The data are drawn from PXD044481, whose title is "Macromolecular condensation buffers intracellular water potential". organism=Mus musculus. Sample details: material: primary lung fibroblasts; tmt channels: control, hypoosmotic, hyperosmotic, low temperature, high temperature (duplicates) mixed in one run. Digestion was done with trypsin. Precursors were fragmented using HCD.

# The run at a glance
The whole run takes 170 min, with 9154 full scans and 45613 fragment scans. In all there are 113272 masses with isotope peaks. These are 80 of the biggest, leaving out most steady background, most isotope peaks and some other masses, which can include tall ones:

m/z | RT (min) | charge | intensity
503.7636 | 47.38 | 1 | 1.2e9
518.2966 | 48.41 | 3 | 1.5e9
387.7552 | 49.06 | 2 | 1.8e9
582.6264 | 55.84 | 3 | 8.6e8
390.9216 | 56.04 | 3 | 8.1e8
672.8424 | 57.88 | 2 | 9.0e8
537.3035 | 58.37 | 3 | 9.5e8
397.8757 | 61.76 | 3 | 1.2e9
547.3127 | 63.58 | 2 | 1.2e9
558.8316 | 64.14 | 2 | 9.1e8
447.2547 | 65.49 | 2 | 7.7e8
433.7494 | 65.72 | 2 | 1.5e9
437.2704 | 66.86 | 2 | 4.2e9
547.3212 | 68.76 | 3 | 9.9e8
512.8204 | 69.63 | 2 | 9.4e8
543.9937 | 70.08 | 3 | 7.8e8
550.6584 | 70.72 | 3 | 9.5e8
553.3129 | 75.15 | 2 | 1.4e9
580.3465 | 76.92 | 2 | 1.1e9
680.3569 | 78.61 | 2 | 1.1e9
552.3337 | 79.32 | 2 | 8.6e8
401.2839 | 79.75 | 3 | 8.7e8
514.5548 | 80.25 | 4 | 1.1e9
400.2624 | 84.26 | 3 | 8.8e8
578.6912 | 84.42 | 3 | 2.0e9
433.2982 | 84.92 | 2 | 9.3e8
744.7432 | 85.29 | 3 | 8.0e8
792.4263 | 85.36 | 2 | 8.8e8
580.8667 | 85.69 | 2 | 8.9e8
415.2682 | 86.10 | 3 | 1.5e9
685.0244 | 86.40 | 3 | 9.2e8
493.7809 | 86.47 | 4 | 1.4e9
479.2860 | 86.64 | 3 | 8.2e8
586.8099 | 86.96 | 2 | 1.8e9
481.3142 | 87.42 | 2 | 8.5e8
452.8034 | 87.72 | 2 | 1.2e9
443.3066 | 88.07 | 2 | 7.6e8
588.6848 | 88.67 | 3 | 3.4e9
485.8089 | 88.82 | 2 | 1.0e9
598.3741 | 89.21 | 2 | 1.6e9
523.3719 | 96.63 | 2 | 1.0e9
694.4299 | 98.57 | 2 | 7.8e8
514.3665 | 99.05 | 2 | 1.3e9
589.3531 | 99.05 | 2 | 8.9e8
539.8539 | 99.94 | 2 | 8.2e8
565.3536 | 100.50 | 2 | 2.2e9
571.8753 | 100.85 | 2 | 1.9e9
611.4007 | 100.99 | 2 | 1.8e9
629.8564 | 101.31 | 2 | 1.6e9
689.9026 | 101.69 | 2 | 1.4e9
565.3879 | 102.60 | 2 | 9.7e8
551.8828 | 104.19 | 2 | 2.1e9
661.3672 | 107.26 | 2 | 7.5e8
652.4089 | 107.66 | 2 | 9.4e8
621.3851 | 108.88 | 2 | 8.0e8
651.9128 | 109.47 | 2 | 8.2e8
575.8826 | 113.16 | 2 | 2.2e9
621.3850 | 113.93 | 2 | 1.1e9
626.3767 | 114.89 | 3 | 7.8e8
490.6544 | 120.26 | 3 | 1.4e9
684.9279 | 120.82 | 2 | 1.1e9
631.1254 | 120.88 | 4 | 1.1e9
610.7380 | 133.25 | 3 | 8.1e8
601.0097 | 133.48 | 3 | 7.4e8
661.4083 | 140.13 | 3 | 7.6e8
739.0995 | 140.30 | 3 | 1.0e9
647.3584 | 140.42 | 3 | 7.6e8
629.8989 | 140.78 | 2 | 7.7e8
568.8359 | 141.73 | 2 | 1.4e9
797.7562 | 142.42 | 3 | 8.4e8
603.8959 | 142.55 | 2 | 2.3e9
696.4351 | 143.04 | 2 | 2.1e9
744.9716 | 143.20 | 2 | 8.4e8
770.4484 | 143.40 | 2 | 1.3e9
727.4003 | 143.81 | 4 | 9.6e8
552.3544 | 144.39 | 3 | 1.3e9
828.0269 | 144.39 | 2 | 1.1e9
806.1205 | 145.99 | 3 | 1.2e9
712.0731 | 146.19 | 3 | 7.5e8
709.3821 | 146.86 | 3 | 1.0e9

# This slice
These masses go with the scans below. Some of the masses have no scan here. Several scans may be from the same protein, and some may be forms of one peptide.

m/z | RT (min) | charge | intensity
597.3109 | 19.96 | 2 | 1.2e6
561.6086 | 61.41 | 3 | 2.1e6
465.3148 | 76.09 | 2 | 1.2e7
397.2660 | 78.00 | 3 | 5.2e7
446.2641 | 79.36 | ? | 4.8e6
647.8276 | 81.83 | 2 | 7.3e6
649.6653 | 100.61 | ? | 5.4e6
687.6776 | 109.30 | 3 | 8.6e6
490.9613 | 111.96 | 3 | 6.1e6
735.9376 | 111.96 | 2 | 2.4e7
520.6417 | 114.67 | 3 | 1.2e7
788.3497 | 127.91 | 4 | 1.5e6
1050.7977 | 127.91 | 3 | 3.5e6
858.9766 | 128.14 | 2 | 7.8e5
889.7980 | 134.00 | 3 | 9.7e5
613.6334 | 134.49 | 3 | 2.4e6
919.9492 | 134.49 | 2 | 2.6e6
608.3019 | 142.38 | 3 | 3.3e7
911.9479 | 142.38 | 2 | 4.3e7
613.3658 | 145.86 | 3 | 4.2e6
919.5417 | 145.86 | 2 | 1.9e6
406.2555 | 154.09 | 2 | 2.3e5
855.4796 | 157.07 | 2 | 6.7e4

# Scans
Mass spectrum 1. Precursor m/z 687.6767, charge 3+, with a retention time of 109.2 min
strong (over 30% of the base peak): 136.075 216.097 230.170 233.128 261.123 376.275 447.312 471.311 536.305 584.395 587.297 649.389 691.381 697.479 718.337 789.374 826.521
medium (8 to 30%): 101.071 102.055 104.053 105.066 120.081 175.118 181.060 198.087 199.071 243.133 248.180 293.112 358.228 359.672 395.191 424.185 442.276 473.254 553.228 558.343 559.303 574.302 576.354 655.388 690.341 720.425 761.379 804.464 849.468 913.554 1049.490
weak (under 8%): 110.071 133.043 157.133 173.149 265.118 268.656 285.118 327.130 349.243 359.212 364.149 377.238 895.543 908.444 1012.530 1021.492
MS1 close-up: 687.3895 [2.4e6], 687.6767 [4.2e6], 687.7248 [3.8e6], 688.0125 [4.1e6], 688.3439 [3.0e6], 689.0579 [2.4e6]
Peptide call: [+229.1629]-ENNMAPYYEALC[+57.0215]K[+229.1629]
Posterior probability: 0.99
Alternatives: nothing close
Protein: 26S proteasome non-ATPase regulatory subunit 6 (Psmd6, Q99JI4)
Marked peaks: 376.275 -> y1; 536.305 -> y2; 268.656 -> y2++; 649.389 -> y3; 720.425 -> y4; 849.468 -> y5; 1012.530 -> y6; 359.212 -> b1; 473.254 -> b2; 587.297 -> b3; 718.337 -> b4; 789.374 -> b5; 1049.490 -> b7; 559.303 -> a3; 690.341 -> a4; 761.379 -> a5; 1021.492 -> a7; 364.149 -> int YEA; 424.185 -> int PYY; 553.228 -> int PYYE; 102.055 -> E immonium; 104.053 -> M immonium; 133.043 -> C(cam) immonium; 136.075 -> Y immonium; 230.170 -> tag ion
Another precursor seems to contribute: [+229.1629]-QLLLESQSQLDEAK[+229.1629] (3+), giving 447.312 -> y2; 471.311 -> b2; 576.354 -> y3; 584.395 -> b3; 691.381 -> y4; 697.479 -> b4; 804.464 -> y5; 826.521 -> b5; 913.554 -> b6

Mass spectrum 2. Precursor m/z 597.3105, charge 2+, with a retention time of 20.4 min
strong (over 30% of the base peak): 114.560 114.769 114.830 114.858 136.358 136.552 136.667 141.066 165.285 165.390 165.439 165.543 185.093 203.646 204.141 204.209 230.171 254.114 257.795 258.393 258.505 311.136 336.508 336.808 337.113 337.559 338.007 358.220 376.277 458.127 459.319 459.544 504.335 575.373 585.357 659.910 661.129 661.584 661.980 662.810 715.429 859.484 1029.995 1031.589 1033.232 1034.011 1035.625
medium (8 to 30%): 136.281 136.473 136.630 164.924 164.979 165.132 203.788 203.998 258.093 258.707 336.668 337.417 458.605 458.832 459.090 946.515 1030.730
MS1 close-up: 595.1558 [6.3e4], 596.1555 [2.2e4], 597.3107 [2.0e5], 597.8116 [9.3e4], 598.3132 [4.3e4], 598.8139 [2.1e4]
Peptide call: unidentified

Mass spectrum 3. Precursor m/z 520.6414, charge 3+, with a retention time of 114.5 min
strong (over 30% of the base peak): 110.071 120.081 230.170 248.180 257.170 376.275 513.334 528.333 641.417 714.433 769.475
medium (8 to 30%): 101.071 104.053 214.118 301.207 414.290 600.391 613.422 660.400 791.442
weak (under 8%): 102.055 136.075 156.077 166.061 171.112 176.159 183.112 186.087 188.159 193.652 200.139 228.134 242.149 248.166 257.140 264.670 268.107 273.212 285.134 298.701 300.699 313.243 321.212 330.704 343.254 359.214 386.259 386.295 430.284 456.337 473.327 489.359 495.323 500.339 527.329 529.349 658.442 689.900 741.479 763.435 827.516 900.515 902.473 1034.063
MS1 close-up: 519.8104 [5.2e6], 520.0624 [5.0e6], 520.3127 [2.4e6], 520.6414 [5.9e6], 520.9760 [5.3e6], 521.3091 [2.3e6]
Peptide call: [+229.1629]-AINLQMFHK[+229.1629]
Posterior probability: 0.99
Alternatives: nothing close
Protein: RUN and FYVE domain-containing protein 1 (Rufy1, Q8BIJ7)
Marked peaks: 376.275 -> y1; 513.334 -> y2; 257.170 -> y2++; 660.400 -> y3; 330.704 -> y3++; 791.442 -> y4; 301.207 -> b1; 414.290 -> b2; 528.333 -> b3; 641.417 -> b4; 769.475 -> b5; 900.515 -> b6; 495.323 -> y2-H2O; 902.473 -> y5-NH3; 273.212 -> a1; 386.295 -> a2; 500.339 -> a3; 613.422 -> a4; 741.479 -> a5; 200.139 -> int IN-CO; 228.134 -> int IN; 242.149 -> int LQ; 257.140 -> int FH-CO; 285.134 -> int FH; 101.071 -> Q immonium; 104.053 -> M immonium; 110.071 -> H immonium; 120.081 -> F immonium; 230.170 -> tag ion

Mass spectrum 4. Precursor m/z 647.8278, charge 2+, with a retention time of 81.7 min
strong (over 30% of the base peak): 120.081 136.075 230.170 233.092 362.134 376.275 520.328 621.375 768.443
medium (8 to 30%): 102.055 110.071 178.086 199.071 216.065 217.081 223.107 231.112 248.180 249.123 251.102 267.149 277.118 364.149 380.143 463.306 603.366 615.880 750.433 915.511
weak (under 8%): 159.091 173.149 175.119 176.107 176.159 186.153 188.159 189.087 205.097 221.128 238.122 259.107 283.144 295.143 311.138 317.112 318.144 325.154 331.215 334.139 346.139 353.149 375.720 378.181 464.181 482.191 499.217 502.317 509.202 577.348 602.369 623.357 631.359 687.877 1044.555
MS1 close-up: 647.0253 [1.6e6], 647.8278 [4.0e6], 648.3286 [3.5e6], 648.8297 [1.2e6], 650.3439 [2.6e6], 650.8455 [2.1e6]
Peptide call: YSEFFTGSK[+229.1629]
Posterior probability: 0.99
Alternatives: nothing close
Protein: 45 kDa calcium-binding protein (Sdf4, Q61112)
Marked peaks: 376.275 -> y1; 463.306 -> y2; 520.328 -> y3; 621.375 -> y4; 768.443 -> y5; 915.511 -> y6; 1044.555 -> y7; 251.102 -> b2; 380.143 -> b3; 502.317 -> y3-H2O; 603.366 -> y4-H2O; 750.433 -> y5-H2O; 375.720 -> y5-H2O++; 233.092 -> b2-H2O; 362.134 -> b3-H2O; 509.202 -> b4-H2O; 223.107 -> a2; 189.087 -> int SE-CO; 199.071 -> int SE-H2O; 217.081 -> int SE; 221.128 -> int FT-CO; 231.112 -> int FT-H2O; 249.123 -> int FT; 259.107 -> int EF-H2O; 267.149 -> int FF-CO; 277.118 -> int EF; 295.143 -> int FF; 346.139 -> int SEF-H2O; 364.149 -> int SEF; 102.055 -> E immonium; 120.081 -> F immonium; 136.075 -> Y immonium; 230.170 -> tag ion

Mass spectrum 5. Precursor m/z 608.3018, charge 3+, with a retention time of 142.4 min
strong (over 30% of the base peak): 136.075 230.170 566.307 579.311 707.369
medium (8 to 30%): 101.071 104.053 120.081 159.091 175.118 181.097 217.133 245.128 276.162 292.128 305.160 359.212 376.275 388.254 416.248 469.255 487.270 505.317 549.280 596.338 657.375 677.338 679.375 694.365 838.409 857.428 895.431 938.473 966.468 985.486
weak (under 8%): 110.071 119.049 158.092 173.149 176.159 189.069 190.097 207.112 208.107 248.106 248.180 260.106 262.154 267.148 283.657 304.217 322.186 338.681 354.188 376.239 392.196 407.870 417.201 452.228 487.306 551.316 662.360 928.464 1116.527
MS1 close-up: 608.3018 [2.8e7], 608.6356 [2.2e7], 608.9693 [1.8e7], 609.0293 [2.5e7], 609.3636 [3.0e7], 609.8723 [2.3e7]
Peptide call: [+229.1629]-WYQMGAYQPFFR
Posterior probability: 0.99
Alternatives: nothing close
Protein: Neutral alpha-glucosidase AB (Ganab, Q8BHN3)
Marked peaks: 175.118 -> y1; 322.186 -> y2; 469.255 -> y3; 566.307 -> y4; 283.657 -> y4++; 694.365 -> y5; 857.428 -> y6; 928.464 -> y7; 985.486 -> y8; 1116.527 -> y9; 416.248 -> b1; 579.311 -> b2; 707.369 -> b3; 838.409 -> b4; 895.431 -> b5; 966.468 -> b6; 158.092 -> y1-NH3; 305.160 -> y2-NH3; 452.228 -> y3-NH3; 549.280 -> y4-NH3; 677.338 -> y5-NH3; 388.254 -> a1; 551.316 -> a2; 679.375 -> a3; 938.473 -> a6; 189.069 -> int MG; 217.133 -> int PF-CO; 245.128 -> int PF; 260.106 -> int QM; 292.128 -> int YQ; 392.196 -> int PFF; 101.071 -> Q immonium; 104.053 -> M immonium; 120.081 -> F immonium; 136.075 -> Y immonium; 159.091 -> W immonium; 230.170 -> tag ion

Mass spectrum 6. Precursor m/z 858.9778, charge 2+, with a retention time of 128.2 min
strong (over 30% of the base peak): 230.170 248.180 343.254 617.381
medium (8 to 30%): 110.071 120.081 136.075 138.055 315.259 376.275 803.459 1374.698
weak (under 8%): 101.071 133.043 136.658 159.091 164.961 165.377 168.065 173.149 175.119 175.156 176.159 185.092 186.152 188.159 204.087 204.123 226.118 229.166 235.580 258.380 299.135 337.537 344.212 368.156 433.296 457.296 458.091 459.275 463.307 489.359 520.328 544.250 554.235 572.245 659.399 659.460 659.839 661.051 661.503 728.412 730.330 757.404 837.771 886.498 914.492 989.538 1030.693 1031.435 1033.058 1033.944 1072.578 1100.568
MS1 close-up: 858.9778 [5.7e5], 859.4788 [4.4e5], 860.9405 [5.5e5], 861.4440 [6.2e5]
Peptide call: [+229.1629]-LPSGGSWWPSGK[+229.1629]
Posterior probability: 0.99
Alternatives: nothing close
Protein: GRIP and coiled-coil domain-containing protein 1 (Gcc1, Q9D4H2)
Marked peaks: 376.275 -> y1; 433.296 -> y2; 520.328 -> y3; 617.381 -> y4; 803.459 -> y5; 989.538 -> y6; 1374.698 -> y11; 343.254 -> b1; 728.412 -> b6; 914.492 -> b7; 1100.568 -> b8; 315.259 -> a1; 886.498 -> a7; 1072.578 -> a8; 299.135 -> int PSGG; 572.245 -> int PSGGSW; 159.091 -> W immonium; 230.170 -> tag ion

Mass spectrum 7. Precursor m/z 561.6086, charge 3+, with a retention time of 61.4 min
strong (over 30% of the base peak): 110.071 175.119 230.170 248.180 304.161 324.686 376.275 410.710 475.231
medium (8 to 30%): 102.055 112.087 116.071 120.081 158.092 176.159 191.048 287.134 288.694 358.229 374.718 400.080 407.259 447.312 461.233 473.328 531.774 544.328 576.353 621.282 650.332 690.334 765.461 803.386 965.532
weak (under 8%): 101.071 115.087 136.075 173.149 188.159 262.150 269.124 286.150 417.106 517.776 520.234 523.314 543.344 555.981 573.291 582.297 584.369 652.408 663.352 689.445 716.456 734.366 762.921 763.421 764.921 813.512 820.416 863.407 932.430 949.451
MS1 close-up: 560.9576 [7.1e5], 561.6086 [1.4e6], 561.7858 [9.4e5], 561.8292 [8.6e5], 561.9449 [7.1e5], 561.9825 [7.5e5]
Peptide call: [+229.1629]-RFDGDELTTDER
Posterior probability: 0.99
Alternatives: nothing close
Protein: Zinc finger ZZ-type and EF-hand domain-containing protein 1 (Zzef1, Q5SSH7)
Marked peaks: 175.119 -> y1; 304.161 -> y2; 520.234 -> y4; 621.282 -> y5; 734.366 -> y6; 863.407 -> y7; 324.686 -> b3++; 820.416 -> b5; 410.710 -> b5++; 949.451 -> b6; 475.231 -> b6++; 531.774 -> b7++; 582.297 -> b8++; 690.334 -> b10++; 158.092 -> y1-NH3; 286.150 -> y2-H2O; 287.134 -> y2-NH3; 803.386 -> b5-NH3; 932.430 -> b6-NH3; 573.291 -> b8-H2O++; 102.055 -> E immonium; 112.087 -> R-NH3 immonium; 120.081 -> F immonium; 230.170 -> tag ion

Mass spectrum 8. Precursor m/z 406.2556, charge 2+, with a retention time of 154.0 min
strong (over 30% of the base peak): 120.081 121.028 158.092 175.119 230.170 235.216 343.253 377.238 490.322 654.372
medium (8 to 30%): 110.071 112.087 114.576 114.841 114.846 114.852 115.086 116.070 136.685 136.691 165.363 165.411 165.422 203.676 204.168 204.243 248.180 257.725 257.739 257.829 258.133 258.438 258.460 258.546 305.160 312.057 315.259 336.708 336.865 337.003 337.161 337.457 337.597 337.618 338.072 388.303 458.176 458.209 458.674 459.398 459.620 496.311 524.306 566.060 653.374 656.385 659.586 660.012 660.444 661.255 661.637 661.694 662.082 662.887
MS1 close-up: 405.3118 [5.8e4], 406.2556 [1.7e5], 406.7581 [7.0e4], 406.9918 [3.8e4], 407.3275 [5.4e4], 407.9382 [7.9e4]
Peptide call: unassigned

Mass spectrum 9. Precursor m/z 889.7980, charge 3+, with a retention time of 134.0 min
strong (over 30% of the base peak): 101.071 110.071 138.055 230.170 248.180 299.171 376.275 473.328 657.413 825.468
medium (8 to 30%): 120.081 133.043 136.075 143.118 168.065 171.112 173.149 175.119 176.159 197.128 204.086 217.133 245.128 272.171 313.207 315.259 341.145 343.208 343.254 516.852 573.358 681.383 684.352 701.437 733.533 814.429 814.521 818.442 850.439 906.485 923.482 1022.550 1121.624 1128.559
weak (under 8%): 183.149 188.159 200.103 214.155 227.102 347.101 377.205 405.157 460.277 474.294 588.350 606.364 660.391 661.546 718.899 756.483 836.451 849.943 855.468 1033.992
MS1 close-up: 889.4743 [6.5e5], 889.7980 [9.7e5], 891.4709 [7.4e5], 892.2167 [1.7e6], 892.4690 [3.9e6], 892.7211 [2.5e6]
Peptide call: [+229.1629]-GLVTTLHEGDDFGQLALVNDAPR
Posterior probability: 0.85
Alternatives: nothing close
Protein: Rap guanine nucleotide exchange factor 3 (Rapgef3, Q8VCC8)
Marked peaks: 175.119 -> y1; 272.171 -> y2; 343.208 -> y3; 855.468 -> y8; 701.437 -> b5; 814.521 -> b6; 684.352 -> b11++; 101.071 -> Q immonium; 110.071 -> H immonium; 120.081 -> F immonium; 230.170 -> tag ion

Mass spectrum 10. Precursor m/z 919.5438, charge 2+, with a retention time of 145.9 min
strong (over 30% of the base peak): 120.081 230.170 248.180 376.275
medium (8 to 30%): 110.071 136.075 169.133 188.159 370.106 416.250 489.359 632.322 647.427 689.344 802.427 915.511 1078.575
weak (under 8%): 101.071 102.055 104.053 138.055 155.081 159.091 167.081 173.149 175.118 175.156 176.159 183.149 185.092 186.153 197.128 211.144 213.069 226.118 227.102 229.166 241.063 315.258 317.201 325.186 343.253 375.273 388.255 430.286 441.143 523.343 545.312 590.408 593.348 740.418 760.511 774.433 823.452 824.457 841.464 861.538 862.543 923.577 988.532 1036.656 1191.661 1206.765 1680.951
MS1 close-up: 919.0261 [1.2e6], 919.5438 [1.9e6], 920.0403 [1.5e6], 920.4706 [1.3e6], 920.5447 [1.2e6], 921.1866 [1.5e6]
Peptide call: [+229.1629]-WTDGLLYLGTIK[+229.1629]
Posterior probability: 0.99
Alternatives: nothing close
Protein: PHD finger protein 1 (Phf1, Q9Z1B8)
Marked peaks: 376.275 -> y1; 489.359 -> y2; 590.408 -> y3; 647.427 -> y4; 760.511 -> y5; 923.577 -> y6; 1036.656 -> y7; 1206.765 -> y9; 416.250 -> b1; 632.322 -> b3; 689.344 -> b4; 802.427 -> b5; 915.511 -> b6; 1078.575 -> b7; 1191.661 -> b8; 388.255 -> a1; 774.433 -> a5; 136.075 -> Y immonium; 159.091 -> W immonium; 230.170 -> tag ion

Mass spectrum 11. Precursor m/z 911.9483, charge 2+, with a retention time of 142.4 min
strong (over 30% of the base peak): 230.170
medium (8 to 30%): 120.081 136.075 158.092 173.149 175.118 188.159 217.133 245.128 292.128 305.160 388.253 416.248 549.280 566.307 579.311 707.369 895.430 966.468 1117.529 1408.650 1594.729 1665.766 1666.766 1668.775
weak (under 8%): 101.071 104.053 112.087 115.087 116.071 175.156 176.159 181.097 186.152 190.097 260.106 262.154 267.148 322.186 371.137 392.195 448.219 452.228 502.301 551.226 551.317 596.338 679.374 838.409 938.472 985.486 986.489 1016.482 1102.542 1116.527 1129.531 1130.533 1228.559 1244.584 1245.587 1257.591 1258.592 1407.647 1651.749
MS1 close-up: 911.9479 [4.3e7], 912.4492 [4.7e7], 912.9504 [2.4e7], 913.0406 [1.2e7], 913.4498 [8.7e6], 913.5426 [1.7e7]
The same neutral mass as scan 5, in a different charge state and at about the same time. The peaks in common include scan 5's b4, b5, b6, y1, y2, y4, y8 and y9.
Peptide call: [+229.1629]-WYQMGAYQPFFR
Posterior probability: 0.99
Alternatives: nothing close
Protein: Neutral alpha-glucosidase AB (Ganab, Q8BHN3)
Marked peaks: 175.118 -> y1; 322.186 -> y2; 566.307 -> y4; 985.486 -> y8; 1116.527 -> y9; 1244.584 -> y10; 1407.647 -> y11; 416.248 -> b1; 579.311 -> b2; 707.369 -> b3; 838.409 -> b4; 895.430 -> b5; 966.468 -> b6; 1129.531 -> b7; 1257.591 -> b8; 158.092 -> y1-NH3; 305.160 -> y2-NH3; 452.228 -> y3-NH3; 549.280 -> y4-NH3; 388.253 -> a1; 551.317 -> a2; 679.374 -> a3; 938.472 -> a6; 217.133 -> int PF-CO; 245.128 -> int PF; 260.106 -> int QM; 292.128 -> int YQ; 392.195 -> int PFF; 101.071 -> Q immonium; 104.053 -> M immonium; 112.087 -> R-NH3 immonium; 120.081 -> F immonium; 136.075 -> Y immonium; 230.170 -> tag ion; 986.489 -> y8 iso1; 1130.533 -> b7 iso1

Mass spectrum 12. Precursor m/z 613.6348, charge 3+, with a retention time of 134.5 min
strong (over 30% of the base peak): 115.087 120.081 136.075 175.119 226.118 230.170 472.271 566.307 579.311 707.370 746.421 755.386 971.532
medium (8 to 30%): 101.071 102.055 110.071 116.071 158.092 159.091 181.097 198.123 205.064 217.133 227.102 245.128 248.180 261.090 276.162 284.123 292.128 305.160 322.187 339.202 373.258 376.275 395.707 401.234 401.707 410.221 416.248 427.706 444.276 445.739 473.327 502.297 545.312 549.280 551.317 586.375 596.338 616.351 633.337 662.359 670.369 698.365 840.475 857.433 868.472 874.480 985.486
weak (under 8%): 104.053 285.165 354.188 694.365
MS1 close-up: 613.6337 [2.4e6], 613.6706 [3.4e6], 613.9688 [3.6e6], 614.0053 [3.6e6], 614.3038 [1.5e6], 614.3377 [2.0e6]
Against scan 5, this peptide measures about 16.00 Da heavier. Shared peaks include that scan's b2, b3, y1, y2, y4, y5, y6 and y8.
Peptide call: [+229.1629]-WYQM[+15.9949]GAYQPFFR
Posterior probability: 0.99
Alternatives: nothing close
Protein: Neutral alpha-glucosidase AB (Ganab, Q8BHN3)
Marked peaks: 175.119 -> y1; 322.187 -> y2; 566.307 -> y4; 694.365 -> y5; 857.433 -> y6; 985.486 -> y8; 416.248 -> b1; 579.311 -> b2; 707.370 -> b3; 158.092 -> y1-NH3; 305.160 -> y2-NH3; 549.280 -> y4-NH3; 551.317 -> a2; 292.128 -> int GAY; 101.071 -> Q immonium; 104.053 -> M immonium; 120.081 -> F immonium; 136.075 -> Y immonium; 159.091 -> W immonium; 230.170 -> tag ion

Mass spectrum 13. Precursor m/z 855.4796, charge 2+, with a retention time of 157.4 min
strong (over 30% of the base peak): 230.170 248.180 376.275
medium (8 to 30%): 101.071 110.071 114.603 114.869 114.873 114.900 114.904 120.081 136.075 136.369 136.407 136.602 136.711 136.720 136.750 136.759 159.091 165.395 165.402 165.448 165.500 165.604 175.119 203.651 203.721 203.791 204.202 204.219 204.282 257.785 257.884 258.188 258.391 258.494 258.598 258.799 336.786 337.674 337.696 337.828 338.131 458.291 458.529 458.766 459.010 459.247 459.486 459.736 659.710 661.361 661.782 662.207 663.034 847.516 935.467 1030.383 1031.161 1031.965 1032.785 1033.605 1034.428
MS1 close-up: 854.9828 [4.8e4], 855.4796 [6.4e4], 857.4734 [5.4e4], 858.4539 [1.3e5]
Peptide call: no reliable match

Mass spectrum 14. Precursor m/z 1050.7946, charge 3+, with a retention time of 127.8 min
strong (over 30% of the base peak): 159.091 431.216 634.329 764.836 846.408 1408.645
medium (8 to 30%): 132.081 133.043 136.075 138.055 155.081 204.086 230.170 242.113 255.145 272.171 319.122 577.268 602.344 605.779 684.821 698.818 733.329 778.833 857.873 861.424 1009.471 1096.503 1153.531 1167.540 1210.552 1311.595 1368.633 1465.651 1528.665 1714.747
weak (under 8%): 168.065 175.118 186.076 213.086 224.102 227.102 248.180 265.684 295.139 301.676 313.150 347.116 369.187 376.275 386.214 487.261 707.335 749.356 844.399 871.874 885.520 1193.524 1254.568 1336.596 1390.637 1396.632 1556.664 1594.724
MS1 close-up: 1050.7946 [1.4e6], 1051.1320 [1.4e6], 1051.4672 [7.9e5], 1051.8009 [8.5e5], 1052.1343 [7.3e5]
Peptide call: [+229.1629]-TRDGSDYEGWC[+57.0215]WPGSASYPDFTNPR
Posterior probability: 0.99
Alternatives: nothing close
Protein: Neutral alpha-glucosidase AB (Ganab, Q8BHN3)
Marked peaks: 175.118 -> y1; 272.171 -> y2; 386.214 -> y3; 487.261 -> y4; 634.329 -> y5; 749.356 -> y6; 846.408 -> y7; 1009.471 -> y8; 1096.503 -> y9; 1167.540 -> y10; 1254.568 -> y11; 1311.595 -> y12; 1408.645 -> y13; 1594.724 -> y14; 602.344 -> b3; 301.676 -> b3++; 861.424 -> b6; 431.216 -> b6++; 1153.531 -> b8; 577.268 -> b8++; 1210.552 -> b9; 605.779 -> b9++; 1396.632 -> b10; 698.818 -> b10++; 1556.664 -> b11; 778.833 -> b11++; 871.874 -> b12++; 255.145 -> y2-NH3; 369.187 -> y3-NH3; 1390.637 -> y13-H2O; 844.399 -> b6-NH3; 1193.524 -> b9-NH3; 1368.633 -> a10; 1528.665 -> a11; 155.081 -> int PG; 213.086 -> int PD; 224.102 -> int PGS-H2O; 242.113 -> int PGS; 295.139 -> int TNP-H2O; 313.150 -> int TNP; 319.122 -> int WC[+57.0215]-CO; 347.116 -> int WC[+57.0215]; 133.043 -> C(cam) immonium; 136.075 -> Y immonium; 159.091 -> W immonium; 230.170 -> tag ion

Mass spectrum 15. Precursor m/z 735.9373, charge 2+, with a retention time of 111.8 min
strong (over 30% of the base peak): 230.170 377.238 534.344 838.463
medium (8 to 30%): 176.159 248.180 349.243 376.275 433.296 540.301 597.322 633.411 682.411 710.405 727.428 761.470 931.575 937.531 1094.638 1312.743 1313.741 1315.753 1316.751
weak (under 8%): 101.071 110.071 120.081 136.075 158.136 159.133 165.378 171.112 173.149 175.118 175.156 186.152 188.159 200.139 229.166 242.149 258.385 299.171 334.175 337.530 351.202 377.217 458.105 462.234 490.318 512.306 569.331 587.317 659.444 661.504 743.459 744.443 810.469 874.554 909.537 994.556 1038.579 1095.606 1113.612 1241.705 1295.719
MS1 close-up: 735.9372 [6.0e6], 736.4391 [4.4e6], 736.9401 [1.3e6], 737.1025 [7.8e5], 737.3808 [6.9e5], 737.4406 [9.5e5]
Peptide call: [+229.1629]-FYGLQVTGK[+229.1629]
Posterior probability: 0.99
Alternatives: nothing close
Protein: Matrix metalloproteinase-14 (Mmp14, P53690)
Marked peaks: 376.275 -> y1; 433.296 -> y2; 534.344 -> y3; 633.411 -> y4; 761.470 -> y5; 874.554 -> y6; 931.575 -> y7; 1094.638 -> y8; 377.238 -> b1; 540.301 -> b2; 597.322 -> b3; 710.405 -> b4; 838.463 -> b5; 937.531 -> b6; 1038.579 -> b7; 1095.606 -> b8; 743.459 -> y5-H2O; 744.443 -> y5-NH3; 349.243 -> a1; 512.306 -> a2; 569.331 -> a3; 682.411 -> a4; 810.469 -> a5; 909.537 -> a6; 727.428 -> precursor-NH3++; 171.112 -> int GL; 242.149 -> int LQ; 299.171 -> int GLQ; 334.175 -> int YGL; 462.234 -> int YGLQ; 101.071 -> Q immonium; 120.081 -> F immonium; 136.075 -> Y immonium; 230.170 -> tag ion

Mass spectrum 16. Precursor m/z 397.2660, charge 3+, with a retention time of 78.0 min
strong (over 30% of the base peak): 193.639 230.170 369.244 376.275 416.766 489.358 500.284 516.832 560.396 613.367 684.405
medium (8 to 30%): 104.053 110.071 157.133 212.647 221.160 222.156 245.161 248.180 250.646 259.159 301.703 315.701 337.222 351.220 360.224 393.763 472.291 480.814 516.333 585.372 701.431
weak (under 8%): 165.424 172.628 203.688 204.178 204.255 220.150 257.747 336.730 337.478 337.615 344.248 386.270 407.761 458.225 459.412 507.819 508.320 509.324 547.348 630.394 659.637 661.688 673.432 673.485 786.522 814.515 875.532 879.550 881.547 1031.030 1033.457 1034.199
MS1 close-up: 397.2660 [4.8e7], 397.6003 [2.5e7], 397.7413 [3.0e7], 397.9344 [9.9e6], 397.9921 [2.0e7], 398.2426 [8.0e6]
Peptide call: [+229.1629]-STVLALK[+229.1629]
Posterior probability: 0.75
Alternatives: [+229.1629]-SLISALK[+229.1629] (0.10)
More than one peptide fits the precursor and some of the fragments.
Protein: L-xylulose reductase (Dcxr, Q91X52), if the peptide is right
Marked peaks for the first candidate: 376.275 -> y1; 489.358 -> y2; 560.396 -> y3; 673.485 -> y4; 630.394 -> b4; 701.431 -> b5; 814.515 -> b6; 786.522 -> a6; 230.170 -> tag ion

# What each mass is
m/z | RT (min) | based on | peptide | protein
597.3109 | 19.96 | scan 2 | unknown | -
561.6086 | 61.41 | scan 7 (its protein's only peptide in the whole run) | [+229.1629]-RFDGDELTTDER | Zzef1 (rests on one peptide)
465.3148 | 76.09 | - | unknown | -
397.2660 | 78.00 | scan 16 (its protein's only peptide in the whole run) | [+229.1629]-STVLALK[+229.1629] (uncertain) | Dcxr, if the peptide is right (rests on one peptide)
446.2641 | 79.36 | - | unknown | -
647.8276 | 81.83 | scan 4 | YSEFFTGSK[+229.1629] | Sdf4
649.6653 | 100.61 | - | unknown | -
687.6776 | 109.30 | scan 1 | [+229.1629]-ENNMAPYYEALC[+57.0215]K[+229.1629] | Psmd6
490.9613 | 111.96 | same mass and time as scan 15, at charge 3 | [+229.1629]-FYGLQVTGK[+229.1629] | Mmp14
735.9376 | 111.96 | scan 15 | [+229.1629]-FYGLQVTGK[+229.1629] | Mmp14
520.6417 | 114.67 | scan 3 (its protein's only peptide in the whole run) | [+229.1629]-AINLQMFHK[+229.1629] | Rufy1 (rests on one peptide)
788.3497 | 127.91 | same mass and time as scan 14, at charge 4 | [+229.1629]-TRDGSDYEGWC[+57.0215]WPGSASYPDFTNPR | Ganab
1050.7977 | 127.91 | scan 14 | [+229.1629]-TRDGSDYEGWC[+57.0215]WPGSASYPDFTNPR | Ganab
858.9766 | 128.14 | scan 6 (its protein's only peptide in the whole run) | [+229.1629]-LPSGGSWWPSGK[+229.1629] | Gcc1 (rests on one peptide)
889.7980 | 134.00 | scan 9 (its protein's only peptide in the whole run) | [+229.1629]-GLVTTLHEGDDFGQLALVNDAPR | Rapgef3 (rests on one peptide)
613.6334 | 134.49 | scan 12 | [+229.1629]-WYQM[+15.9949]GAYQPFFR | Ganab
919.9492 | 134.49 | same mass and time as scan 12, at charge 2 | [+229.1629]-WYQM[+15.9949]GAYQPFFR | Ganab
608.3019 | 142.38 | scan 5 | [+229.1629]-WYQMGAYQPFFR | Ganab
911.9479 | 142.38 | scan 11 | [+229.1629]-WYQMGAYQPFFR | Ganab
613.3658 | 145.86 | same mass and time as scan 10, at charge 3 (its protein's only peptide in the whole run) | [+229.1629]-WTDGLLYLGTIK[+229.1629] | Phf1 (rests on one peptide)
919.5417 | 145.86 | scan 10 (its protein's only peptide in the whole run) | [+229.1629]-WTDGLLYLGTIK[+229.1629] | Phf1 (rests on one peptide)
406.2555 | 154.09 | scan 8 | unknown | -
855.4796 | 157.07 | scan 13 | unknown | -

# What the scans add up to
- Scans 5, 11, 12 and 14: 2 peptides of Neutral alpha-glucosidase AB (Ganab, Q8BHN3). These scans cover residues 492-516 and 663-674 of its 944 residues.